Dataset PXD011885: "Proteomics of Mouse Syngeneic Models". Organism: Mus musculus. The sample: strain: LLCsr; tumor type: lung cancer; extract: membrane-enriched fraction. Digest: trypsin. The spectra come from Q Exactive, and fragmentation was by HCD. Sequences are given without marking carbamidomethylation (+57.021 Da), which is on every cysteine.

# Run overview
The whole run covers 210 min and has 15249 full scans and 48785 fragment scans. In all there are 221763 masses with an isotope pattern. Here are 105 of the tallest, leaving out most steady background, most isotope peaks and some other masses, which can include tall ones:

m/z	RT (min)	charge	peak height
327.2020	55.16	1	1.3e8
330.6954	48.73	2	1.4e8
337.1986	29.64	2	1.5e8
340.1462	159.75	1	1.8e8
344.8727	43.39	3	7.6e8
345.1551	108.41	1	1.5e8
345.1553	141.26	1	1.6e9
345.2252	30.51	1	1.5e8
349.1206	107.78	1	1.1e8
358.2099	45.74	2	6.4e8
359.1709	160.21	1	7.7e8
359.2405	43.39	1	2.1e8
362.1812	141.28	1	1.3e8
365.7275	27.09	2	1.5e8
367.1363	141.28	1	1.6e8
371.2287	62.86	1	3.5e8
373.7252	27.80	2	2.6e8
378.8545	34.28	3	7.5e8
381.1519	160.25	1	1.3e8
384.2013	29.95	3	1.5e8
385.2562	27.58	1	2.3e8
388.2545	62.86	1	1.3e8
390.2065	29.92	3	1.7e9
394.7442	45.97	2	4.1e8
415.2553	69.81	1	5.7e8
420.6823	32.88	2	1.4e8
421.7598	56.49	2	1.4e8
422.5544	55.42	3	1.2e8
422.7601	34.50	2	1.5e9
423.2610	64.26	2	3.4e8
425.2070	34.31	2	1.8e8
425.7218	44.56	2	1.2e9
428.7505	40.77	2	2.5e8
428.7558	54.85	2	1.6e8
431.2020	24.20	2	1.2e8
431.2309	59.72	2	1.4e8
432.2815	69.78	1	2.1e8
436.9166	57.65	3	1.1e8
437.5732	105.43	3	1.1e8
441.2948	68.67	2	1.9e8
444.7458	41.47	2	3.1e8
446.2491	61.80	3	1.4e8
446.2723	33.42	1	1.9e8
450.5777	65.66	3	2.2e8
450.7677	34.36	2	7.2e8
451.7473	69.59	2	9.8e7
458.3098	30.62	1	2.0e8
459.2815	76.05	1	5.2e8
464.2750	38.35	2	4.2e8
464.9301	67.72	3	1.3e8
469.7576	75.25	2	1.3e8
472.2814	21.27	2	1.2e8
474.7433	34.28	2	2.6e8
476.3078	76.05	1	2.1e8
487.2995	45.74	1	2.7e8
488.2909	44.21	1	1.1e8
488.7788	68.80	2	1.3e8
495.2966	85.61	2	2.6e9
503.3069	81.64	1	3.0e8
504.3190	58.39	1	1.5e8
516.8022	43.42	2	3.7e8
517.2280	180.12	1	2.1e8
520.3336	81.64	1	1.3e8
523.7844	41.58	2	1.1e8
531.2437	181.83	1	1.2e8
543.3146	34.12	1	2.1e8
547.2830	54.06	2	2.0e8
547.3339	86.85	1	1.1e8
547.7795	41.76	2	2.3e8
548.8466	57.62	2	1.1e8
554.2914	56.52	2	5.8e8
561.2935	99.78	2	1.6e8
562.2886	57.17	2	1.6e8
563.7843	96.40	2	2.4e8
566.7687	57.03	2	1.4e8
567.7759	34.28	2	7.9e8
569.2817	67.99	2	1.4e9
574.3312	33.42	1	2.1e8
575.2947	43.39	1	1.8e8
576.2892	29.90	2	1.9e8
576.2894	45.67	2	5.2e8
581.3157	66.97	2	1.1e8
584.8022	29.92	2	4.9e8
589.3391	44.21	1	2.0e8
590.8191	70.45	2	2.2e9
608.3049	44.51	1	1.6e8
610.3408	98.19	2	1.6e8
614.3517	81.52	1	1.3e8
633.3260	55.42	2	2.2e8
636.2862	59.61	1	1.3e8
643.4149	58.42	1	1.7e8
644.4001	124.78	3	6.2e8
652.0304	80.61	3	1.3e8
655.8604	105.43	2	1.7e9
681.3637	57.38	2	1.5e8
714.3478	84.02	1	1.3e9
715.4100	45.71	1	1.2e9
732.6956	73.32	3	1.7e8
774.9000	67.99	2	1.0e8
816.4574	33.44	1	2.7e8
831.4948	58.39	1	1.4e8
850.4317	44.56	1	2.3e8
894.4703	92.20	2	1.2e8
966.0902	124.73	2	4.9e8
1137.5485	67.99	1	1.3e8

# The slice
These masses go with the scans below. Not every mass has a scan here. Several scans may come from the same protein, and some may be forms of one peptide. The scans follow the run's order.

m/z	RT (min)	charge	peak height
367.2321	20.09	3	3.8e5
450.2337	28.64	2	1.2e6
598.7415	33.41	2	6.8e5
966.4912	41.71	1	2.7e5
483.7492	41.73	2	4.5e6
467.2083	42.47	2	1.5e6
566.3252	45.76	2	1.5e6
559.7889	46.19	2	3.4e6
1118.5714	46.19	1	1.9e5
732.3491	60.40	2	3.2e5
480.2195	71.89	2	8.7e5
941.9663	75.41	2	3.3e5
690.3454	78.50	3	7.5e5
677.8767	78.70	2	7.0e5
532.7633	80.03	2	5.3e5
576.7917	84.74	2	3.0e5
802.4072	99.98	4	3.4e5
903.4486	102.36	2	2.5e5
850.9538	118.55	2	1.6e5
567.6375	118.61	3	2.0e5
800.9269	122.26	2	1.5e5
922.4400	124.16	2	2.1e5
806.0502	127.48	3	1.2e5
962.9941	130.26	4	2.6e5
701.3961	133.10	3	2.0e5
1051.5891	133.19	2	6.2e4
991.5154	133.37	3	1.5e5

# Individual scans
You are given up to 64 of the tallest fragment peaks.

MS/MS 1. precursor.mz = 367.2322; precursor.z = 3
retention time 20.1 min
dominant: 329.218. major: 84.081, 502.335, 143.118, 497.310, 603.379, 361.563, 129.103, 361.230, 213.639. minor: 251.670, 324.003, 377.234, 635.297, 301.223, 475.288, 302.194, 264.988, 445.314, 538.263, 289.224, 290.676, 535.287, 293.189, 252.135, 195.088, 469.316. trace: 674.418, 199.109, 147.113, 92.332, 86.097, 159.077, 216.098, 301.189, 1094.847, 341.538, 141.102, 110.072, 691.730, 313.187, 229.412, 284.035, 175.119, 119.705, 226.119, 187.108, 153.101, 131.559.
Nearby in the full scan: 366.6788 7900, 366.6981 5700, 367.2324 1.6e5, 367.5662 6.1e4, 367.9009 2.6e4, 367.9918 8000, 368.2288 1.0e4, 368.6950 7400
Likeliest peptide: unidentified

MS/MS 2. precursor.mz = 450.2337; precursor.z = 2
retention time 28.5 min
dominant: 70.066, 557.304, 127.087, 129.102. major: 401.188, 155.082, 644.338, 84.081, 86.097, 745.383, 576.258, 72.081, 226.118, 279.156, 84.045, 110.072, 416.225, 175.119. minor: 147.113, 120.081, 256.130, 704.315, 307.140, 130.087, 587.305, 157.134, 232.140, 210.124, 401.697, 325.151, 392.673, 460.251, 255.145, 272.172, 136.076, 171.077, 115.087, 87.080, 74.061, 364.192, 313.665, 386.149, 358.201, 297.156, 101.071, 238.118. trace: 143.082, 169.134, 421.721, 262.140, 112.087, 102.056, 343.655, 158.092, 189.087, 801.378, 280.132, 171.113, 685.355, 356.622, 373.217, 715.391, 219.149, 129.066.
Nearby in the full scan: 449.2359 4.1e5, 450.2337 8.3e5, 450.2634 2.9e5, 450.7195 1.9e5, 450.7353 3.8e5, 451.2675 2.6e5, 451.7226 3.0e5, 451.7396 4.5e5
Likeliest peptide: GPTSPSTPR
Posterior probability: 0.99
From: Neural proliferation differentiation and control protein 1 (Npdc1, Q64322)
Annotation: 70.066: P immonium; 557.304: y5; 127.087: a2; 155.082: b2; 644.338: y6; 745.383: y7; 279.156: y5++; 175.119: y1; 256.130: b3; 325.151: b4-H2O; 460.251: y4; 255.145: y2-NH3; 272.172: y2; 171.077: int(TS-H2O); 74.061: T immonium; 364.192: y7-H2O++; 313.665: y6-H2O++; 238.118: b3-H2O; 421.721: y8++; 112.087: R-NH3 immonium; 158.092: y1-NH3; 189.087: int(TS); 373.217: y3

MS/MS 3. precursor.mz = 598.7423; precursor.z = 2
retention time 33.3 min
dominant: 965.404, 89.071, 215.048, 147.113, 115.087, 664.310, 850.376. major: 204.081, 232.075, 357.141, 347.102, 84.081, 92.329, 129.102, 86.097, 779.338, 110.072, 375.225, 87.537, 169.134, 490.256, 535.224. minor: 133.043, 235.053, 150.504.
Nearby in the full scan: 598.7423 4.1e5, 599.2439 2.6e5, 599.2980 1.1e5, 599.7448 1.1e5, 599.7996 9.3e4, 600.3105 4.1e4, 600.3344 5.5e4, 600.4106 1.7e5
Likeliest peptide: ACDADSSDLDK
Posterior probability: 0.99
From: FAT atypical cadherin 1 (Fat1, A0A1L1SQU7)
Annotation: 965.404: y9; 147.113: y1; 664.310: y6; 850.376: y8; 204.081: a2; 232.075: b2; 347.102: b3; 84.081: K-NH3 immonium; 129.102: y1-H2O; 86.097: L/I immonium; 779.338: y7; 375.225: y3; 490.256: y4; 133.043: C(cam) immonium

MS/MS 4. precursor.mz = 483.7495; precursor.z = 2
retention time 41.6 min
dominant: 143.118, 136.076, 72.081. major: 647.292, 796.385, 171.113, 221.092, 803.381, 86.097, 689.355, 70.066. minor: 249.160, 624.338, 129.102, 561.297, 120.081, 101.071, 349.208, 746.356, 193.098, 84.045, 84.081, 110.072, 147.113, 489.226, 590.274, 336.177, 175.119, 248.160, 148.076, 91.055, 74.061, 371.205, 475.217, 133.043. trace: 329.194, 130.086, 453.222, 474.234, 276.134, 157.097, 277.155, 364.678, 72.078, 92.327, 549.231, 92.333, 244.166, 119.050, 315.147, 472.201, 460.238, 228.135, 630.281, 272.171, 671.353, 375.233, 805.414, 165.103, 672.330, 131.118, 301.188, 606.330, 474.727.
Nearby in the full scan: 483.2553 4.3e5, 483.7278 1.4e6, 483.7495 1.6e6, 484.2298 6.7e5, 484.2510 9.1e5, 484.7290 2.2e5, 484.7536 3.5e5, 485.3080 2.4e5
Likeliest peptide: AVGDFQTTK
Posterior probability: 0.99
From: Integrin alpha-V (Itgav, P43406)
Annotation: 143.118: a2; 72.081: V immonium; 796.385: y7; 171.113: b2; 624.338: y5; 129.102: y1-H2O; 120.081: F immonium; 101.071: Q immonium; 349.208: y3; 84.045: Q-NH3 immonium; 84.081: K-NH3 immonium; 147.113: y1; 248.160: y2; 74.061: T immonium; 130.086: y1-NH3; 276.134: int(FQ); 157.097: int(VG); 460.238: y4-NH3; 228.135: b3; 606.330: y5-H2O
Probably co-isolated: YGVGTCGPR [z=2] - 175.119: y1; 221.092: b2; 272.171: y2; 329.194: y3; 489.226: y4; 590.274: y5; 647.292: y6; 803.381: y8

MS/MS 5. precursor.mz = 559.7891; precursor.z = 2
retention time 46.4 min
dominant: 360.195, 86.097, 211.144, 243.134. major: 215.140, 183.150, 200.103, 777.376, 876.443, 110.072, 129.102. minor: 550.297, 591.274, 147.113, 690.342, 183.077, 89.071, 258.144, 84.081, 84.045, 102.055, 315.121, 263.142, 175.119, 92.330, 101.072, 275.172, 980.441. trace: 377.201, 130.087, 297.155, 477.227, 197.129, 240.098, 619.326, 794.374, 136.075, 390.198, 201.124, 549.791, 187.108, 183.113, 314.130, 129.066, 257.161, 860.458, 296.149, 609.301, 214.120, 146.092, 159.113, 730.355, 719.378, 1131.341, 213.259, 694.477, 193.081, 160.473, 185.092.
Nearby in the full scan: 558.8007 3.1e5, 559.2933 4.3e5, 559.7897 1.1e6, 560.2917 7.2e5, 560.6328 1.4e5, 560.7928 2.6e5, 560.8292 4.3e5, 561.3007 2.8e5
Likeliest peptide: LEVSVNSDQK
Posterior probability: 0.99
From: Integrin alpha-V (Itgav, P43406)
Annotation: 86.097: L/I immonium; 243.134: b2; 215.140: a2; 777.376: y7; 876.443: y8; 129.102: y1-H2O; 591.274: y5; 147.113: y1; 690.342: y6; 258.144: y2-NH3; 84.081: K-NH3 immonium; 84.045: E-H2O immonium; 102.055: E immonium; 101.072: Q immonium; 275.172: y2; 130.087: y1-NH3; 477.227: y4; 390.198: y3; 257.161: y2-H2O

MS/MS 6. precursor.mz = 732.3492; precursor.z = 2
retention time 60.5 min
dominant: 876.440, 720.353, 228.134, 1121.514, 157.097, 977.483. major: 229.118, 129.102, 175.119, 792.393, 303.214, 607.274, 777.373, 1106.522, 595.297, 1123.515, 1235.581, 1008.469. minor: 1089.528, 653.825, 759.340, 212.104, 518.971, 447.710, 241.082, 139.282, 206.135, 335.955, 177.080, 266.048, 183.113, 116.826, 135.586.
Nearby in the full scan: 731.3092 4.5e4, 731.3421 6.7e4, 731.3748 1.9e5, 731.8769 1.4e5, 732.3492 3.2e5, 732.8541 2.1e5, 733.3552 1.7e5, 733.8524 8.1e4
Likeliest peptide: IDEETGVIETSDR
Posterior probability: 0.99
From: FAT atypical cadherin 1 (Fat1, A0A1L1SQU7)
Annotation: 876.440: y8; 720.353: y6; 157.097: int(GV); 977.483: y9; 229.118: b2; 129.102: int(GV-CO); 175.119: y1; 607.274: y5; 1106.522: y10; 1235.581: y11

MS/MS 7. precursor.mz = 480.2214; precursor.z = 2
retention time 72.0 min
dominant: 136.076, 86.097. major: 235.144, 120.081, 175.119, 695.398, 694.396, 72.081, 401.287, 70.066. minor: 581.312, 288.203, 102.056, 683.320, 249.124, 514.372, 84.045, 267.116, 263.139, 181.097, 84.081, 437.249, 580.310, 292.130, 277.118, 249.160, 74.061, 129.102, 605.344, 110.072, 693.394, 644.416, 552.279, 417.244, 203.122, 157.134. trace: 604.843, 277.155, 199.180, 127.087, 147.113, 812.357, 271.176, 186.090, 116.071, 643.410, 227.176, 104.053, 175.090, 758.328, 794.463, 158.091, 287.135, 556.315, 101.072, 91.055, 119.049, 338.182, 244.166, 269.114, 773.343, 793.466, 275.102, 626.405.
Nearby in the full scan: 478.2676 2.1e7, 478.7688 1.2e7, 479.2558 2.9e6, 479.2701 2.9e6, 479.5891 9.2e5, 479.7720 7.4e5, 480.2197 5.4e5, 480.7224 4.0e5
Likeliest peptide: FEMDVYR
Posterior probability: 0.99
From: FAT atypical cadherin 1 (Fat1, A0A1L1SQU7)
Annotation: 136.076: Y immonium; 120.081: F immonium; 175.119: y1; 72.081: V immonium; 102.056: E immonium; 683.320: y5; 249.124: a2; 84.045: E-H2O immonium; 437.249: y3; 277.118: b2; 552.279: y4; 812.357: y6; 104.053: M immonium; 158.091: y1-NH3; 338.182: y2

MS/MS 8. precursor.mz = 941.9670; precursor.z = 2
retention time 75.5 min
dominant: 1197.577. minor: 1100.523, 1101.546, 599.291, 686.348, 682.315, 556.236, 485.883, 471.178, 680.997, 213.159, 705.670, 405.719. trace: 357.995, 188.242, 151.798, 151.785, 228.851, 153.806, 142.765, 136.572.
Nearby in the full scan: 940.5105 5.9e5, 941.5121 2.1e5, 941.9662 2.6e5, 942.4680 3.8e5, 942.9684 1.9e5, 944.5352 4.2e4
Likeliest peptide: VLGTNSNPPEFTQTSYK
Posterior probability: 0.60
From: FAT atypical cadherin 1 (Fat1, A0A1L1SQU7), if the peptide is right
Annotation: 1197.577: y10; 1100.523: y9; 599.291: y10++; 686.348: b7; 213.159: b2

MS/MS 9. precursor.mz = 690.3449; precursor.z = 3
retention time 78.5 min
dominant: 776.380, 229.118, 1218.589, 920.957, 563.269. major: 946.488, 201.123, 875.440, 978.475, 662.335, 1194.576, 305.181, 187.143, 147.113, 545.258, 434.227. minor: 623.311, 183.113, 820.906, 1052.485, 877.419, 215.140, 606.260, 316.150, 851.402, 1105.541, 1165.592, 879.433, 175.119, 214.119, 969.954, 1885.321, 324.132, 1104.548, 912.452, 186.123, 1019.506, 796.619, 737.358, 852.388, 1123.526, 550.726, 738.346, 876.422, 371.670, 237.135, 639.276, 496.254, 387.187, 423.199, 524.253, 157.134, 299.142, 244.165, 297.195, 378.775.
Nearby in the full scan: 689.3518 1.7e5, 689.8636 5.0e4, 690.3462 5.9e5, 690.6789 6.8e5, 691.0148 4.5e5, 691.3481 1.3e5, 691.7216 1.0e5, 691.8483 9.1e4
Likeliest peptide: IDSIADHVNSAAVNVEEGTK
Posterior probability: 0.99
From: Syntaxin-17 (Stx17, Q9D0I4)
Annotation: 776.380: y7; 229.118: b2; 1218.589: y12; 920.957: y18++; 563.269: y5; 946.488: y9; 201.123: a2; 875.440: y8; 978.475: y19++; 662.335: y6; 1194.576: b12; 305.181: y3; 147.113: y1; 545.258: y5-H2O; 434.227: y4; 820.906: y16++; 1052.485: b10; 316.150: b3; 1105.541: b11-H2O; 214.119: int(VN); 969.954: y19-NH3++; 324.132: int(ADH); 1104.548: y11; 912.452: y18-NH3++; 186.123: int(VN-CO); 1123.526: b11; 237.135: int(HV); 387.187: int(DSIA); 423.199: int(ADHV)

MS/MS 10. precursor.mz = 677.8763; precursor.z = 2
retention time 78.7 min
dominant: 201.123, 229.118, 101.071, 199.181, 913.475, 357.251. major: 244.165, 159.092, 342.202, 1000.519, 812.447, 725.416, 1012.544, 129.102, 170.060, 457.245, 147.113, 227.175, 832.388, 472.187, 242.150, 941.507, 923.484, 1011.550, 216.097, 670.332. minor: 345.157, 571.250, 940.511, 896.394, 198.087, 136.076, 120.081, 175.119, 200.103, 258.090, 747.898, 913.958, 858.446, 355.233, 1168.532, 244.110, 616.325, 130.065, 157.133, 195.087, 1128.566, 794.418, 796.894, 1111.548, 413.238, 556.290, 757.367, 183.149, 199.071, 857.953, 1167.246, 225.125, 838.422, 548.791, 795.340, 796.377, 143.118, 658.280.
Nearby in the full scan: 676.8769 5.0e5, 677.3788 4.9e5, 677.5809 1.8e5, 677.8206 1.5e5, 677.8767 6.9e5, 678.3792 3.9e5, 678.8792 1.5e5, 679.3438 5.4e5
Likeliest peptide: LLQSPCVDVVPK
Posterior probability: 0.90
From: Sodium-coupled neutral amino acid transporter 7 (Slc38a7, Q8BWH0)
Annotation: 101.071: Q immonium; 199.181: a2; 913.475: y8; 244.165: y2; 1000.519: y9; 129.102: y1-H2O; 457.245: y8++; 147.113: y1; 227.175: b2; 472.187: int(PCVD); 571.250: int(PCVDV); 355.233: b3; 1128.566: y10; 1111.548: y10-NH3; 413.238: int(VDVV)

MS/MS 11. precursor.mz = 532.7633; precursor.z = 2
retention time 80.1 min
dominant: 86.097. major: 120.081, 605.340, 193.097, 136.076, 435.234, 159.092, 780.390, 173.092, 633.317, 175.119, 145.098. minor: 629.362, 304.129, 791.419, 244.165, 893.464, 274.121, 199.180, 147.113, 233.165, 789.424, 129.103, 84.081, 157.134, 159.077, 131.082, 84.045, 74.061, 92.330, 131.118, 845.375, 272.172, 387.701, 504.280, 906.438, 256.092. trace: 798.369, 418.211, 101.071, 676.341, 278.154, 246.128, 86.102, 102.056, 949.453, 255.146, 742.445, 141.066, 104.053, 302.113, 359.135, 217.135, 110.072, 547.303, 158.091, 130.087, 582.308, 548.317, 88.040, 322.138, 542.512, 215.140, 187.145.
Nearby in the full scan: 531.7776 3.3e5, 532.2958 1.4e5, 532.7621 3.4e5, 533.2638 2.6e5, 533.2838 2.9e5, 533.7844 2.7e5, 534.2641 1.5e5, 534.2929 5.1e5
Likeliest peptide: ASDWGLPYR
Posterior probability: 0.98
From: FAT atypical cadherin 1 (Fat1, A0A1L1SQU7)
Annotation: 86.097: L/I immonium; 605.340: y5; 136.076: Y immonium; 435.234: y3; 159.092: W immonium; 175.119: y1; 791.419: y6; 274.121: int(DW-CO); 159.077: b2; 131.082: a2; 387.701: y6-NH3++; 906.438: y7; 256.092: b3-H2O; 418.211: y3-NH3; 141.066: b2-H2O; 302.113: int(DW); 359.135: int(DWG); 158.091: y1-NH3; 548.317: y4; 88.040: D immonium

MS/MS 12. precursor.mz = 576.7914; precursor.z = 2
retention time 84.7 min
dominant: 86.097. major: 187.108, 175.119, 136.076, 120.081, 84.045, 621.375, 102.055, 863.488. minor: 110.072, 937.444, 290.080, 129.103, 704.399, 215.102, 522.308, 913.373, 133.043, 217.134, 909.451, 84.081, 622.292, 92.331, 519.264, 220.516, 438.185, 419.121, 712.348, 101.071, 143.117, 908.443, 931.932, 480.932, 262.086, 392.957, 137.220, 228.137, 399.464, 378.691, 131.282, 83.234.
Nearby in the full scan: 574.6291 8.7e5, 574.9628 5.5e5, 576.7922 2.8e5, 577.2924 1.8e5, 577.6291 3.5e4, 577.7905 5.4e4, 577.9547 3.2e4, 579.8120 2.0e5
Likeliest peptide: CEELVAYLR
Posterior probability: 0.98
From: Integrin alpha-V (Itgav, P43406)
Annotation: 86.097: L/I immonium; 175.119: y1; 136.076: Y immonium; 84.045: E-H2O immonium; 621.375: y5; 102.055: E immonium; 863.488: y7; 290.080: b2; 522.308: y4; 133.043: a1; 419.121: b3; 262.086: a2

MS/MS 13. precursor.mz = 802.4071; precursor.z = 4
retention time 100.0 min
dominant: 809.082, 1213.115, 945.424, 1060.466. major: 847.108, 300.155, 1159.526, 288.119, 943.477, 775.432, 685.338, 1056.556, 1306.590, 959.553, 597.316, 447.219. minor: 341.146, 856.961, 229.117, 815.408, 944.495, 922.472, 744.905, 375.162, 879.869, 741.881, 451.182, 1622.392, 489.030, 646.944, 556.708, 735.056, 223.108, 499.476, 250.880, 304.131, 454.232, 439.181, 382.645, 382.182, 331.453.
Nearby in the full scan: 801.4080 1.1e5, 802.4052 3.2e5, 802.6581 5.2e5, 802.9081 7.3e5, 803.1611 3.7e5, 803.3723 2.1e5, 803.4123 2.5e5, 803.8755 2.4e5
Likeliest peptide: AFYSAEIPENIQMHSPVVHIQANSPEGLK
Posterior probability: 0.90
From: FAT atypical cadherin 1 (Fat1, A0A1L1SQU7)
Annotation: 809.082: y22+++; 1213.115: y22++; 300.155: int(EGL); 288.119: int(SAE); 943.477: y9; 1056.556: y10; 597.316: y11++; 341.146: int(PEN); 856.961: y16++; 922.472: y17++; 744.905: y14++; 451.182: int(YSAE); 382.182: b3

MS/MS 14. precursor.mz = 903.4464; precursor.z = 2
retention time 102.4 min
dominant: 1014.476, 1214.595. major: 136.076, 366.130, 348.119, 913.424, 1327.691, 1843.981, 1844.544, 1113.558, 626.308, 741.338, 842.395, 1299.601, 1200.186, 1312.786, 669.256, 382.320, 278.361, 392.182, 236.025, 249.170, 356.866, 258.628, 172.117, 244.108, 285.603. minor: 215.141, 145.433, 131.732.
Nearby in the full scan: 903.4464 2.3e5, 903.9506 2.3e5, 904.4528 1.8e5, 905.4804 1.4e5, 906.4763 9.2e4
Likeliest peptide: DSYLLTVTATDGTFSSK
Posterior probability: 0.99
From: FAT atypical cadherin 1 (Fat1, A0A1L1SQU7)
Annotation: 1014.476: y10; 1214.595: y12; 136.076: Y immonium; 366.130: b3; 348.119: b3-H2O; 913.424: y9; 1327.691: y13; 1113.558: y11; 626.308: y6; 741.338: y7; 842.395: y8; 215.141: int(LT)

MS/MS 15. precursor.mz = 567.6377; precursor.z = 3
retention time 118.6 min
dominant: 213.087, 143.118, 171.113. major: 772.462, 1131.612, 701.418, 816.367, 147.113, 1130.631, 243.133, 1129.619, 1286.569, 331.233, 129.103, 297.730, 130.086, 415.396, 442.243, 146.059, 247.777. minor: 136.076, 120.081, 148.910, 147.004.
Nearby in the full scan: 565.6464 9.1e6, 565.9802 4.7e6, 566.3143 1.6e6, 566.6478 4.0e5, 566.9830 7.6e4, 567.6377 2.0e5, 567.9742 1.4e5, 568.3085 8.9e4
Likeliest peptide: LEEEIDSLAQELALK
Posterior probability: 0.90
From: Neural proliferation differentiation and control protein 1 (Npdc1, Q64322)
Annotation: 772.462: y7; 701.418: y6; 816.367: b7; 147.113: y1; 243.133: b2; 331.233: y3; 129.103: y1-H2O; 130.086: y1-NH3

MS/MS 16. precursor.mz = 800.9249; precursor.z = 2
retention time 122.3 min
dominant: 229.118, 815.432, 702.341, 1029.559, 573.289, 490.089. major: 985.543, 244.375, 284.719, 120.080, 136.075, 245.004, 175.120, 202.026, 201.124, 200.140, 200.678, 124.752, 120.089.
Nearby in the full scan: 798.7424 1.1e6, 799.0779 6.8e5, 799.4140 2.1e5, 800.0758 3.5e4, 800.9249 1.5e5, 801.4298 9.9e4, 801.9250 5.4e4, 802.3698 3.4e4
Likeliest peptide: DLLTETLLESPVDR
Posterior probability: 0.90
From: Condensin-2 complex subunit G2 (Ncapg2, Q6DFV1)
Annotation: 229.118: b2; 815.432: y7; 702.341: y6; 1029.559: y9; 573.289: y5; 175.120: y1; 201.124: a2

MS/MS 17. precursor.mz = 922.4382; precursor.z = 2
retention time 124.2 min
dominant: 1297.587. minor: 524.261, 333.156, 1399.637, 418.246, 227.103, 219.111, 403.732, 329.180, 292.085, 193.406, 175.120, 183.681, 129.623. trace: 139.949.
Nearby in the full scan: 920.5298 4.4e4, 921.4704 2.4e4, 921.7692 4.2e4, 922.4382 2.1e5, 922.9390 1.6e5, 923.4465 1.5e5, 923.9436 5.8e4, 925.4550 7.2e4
Likeliest peptide: FANLTPEEFVGDYWR
Posterior probability: 0.90
From: FAT atypical cadherin 1 (Fat1, A0A1L1SQU7)
Annotation: 1297.587: y10; 524.261: y3; 333.156: b3; 227.103: int(PE); 219.111: b2; 329.180: int(NLT); 175.120: y1

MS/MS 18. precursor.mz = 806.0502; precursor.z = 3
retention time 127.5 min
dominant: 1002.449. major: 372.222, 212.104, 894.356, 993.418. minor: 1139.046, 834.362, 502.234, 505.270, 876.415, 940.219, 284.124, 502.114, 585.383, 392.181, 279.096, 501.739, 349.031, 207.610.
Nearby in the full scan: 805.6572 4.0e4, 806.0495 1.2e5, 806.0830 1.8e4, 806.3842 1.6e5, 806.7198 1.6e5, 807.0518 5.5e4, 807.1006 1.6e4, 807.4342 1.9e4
Likeliest peptide: FNLNQYLPNFYPADMSEPQK
Posterior probability: 0.60
From: FAT atypical cadherin 1 (Fat1, A0A1L1SQU7), if the peptide is right
Annotation: 1002.449: y9; 372.222: y3; 212.104: int(PN); 834.362: y7; 876.415: b7-NH3; 284.124: int(PAD); 501.739: y9++

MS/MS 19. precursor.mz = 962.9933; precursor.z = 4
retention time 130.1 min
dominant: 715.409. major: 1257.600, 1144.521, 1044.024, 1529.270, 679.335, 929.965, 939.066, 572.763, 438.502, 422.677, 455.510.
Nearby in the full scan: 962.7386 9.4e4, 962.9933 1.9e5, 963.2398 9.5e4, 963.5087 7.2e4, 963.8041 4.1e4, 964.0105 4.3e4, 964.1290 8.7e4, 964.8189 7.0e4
Likeliest peptide: ATDADRESNALLVYQIVEPSVHNYFAIDPTTGAIR isolated at M+2
Posterior probability: 0.60
From: FAT atypical cadherin 1 (Fat1, A0A1L1SQU7), if the peptide is right
Annotation: 715.409: y7; 1257.600: b12; 1144.521: b11; 1044.024: y19++; 929.965: y17++; 572.763: b11++

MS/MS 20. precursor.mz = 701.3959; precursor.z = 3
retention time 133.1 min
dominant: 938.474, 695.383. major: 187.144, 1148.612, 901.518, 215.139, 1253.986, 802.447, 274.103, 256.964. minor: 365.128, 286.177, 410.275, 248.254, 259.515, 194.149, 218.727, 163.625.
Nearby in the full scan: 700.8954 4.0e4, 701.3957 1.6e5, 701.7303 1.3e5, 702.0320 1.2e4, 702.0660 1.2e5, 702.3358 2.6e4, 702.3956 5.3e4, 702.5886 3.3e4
Likeliest peptide: TLAVITAIGNPLNEPLFYR
Posterior probability: 0.90
From: FAT atypical cadherin 1 (Fat1, A0A1L1SQU7)
Annotation: 938.474: y7; 695.383: y5; 187.144: a2; 1148.612: y9; 215.139: b2; 286.177: b3

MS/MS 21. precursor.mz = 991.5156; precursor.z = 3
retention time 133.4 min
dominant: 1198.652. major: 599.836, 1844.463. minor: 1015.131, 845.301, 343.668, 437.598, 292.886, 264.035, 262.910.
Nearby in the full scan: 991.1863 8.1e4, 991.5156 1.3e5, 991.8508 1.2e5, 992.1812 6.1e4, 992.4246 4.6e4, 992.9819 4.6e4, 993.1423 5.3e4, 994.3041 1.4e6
Likeliest peptide: AQNQGEGAYEAELIVSIPPQADFIGVVR isolated at M+1
Posterior probability: 0.60
From: Integrin alpha-V (Itgav, P43406), if the peptide is right
Annotation: 1198.652: y11; 599.836: y11++

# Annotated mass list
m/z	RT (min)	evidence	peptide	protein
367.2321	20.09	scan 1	unknown	-
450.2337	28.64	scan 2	GPTSPSTPR	Npdc1
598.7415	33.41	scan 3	ACDADSSDLDK	Fat1
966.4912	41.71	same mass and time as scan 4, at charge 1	AVGDFQTTK	Itgav
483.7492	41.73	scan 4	AVGDFQTTK	Itgav
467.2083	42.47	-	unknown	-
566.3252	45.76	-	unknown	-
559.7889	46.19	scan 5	LEVSVNSDQK	Itgav
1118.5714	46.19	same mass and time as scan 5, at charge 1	LEVSVNSDQK	Itgav
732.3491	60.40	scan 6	IDEETGVIETSDR	Fat1
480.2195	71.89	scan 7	FEMDVYR	Fat1
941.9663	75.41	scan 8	VLGTNSNPPEFTQTSYK (uncertain)	Fat1, if the peptide is right
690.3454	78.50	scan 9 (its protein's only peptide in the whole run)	IDSIADHVNSAAVNVEEGTK	Stx17 (rests on one peptide)
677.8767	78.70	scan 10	LLQSPCVDVVPK	Slc38a7
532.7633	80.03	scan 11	ASDWGLPYR	Fat1
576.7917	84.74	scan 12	CEELVAYLR	Itgav
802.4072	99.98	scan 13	AFYSAEIPENIQMHSPVVHIQANSPEGLK	Fat1
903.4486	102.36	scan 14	DSYLLTVTATDGTFSSK	Fat1
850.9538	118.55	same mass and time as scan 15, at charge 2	LEEEIDSLAQELALK	Npdc1
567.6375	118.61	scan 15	LEEEIDSLAQELALK	Npdc1
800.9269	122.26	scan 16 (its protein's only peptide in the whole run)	DLLTETLLESPVDR	Ncapg2 (rests on one peptide)
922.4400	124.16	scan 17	FANLTPEEFVGDYWR	Fat1
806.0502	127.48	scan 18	FNLNQYLPNFYPADMSEPQK (uncertain)	Fat1, if the peptide is right
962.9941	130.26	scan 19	ATDADRESNALLVYQIVEPSVHNYFAIDPTTGAIR isolated at M+2 (uncertain)	Fat1, if the peptide is right
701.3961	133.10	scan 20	TLAVITAIGNPLNEPLFYR	Fat1
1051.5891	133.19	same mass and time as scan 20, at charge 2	TLAVITAIGNPLNEPLFYR	Fat1
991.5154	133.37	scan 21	AQNQGEGAYEAELIVSIPPQADFIGVVR isolated at M+1 (uncertain)	Itgav, if the peptide is right

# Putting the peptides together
- Scans 2 and 15: 2 peptides of Neural proliferation differentiation and control protein 1 (Npdc1, Q64322). These scans cover residues 95-109 and 233-241 of its 332 residues.
- Scans 3, 6, 7, 11, 13, 14, 17 and 20: 8 peptides of FAT atypical cadherin 1 (Fat1, A0A1L1SQU7). These scans cover residues 368-374, 541-549, 1085-1097, 2022-2040, 2210-2238, 2439-2449, 3015-3031 and 3672-3686 of its 4645 residues. Scans 8, 18 and 19 may belong here too.
- Scans 4, 5 and 12: 3 peptides of Integrin alpha-V (Itgav, P43406). These scans cover residues 352-360, 565-573 and 636-645 of its 1044 residues. Scan 21 may belong here too.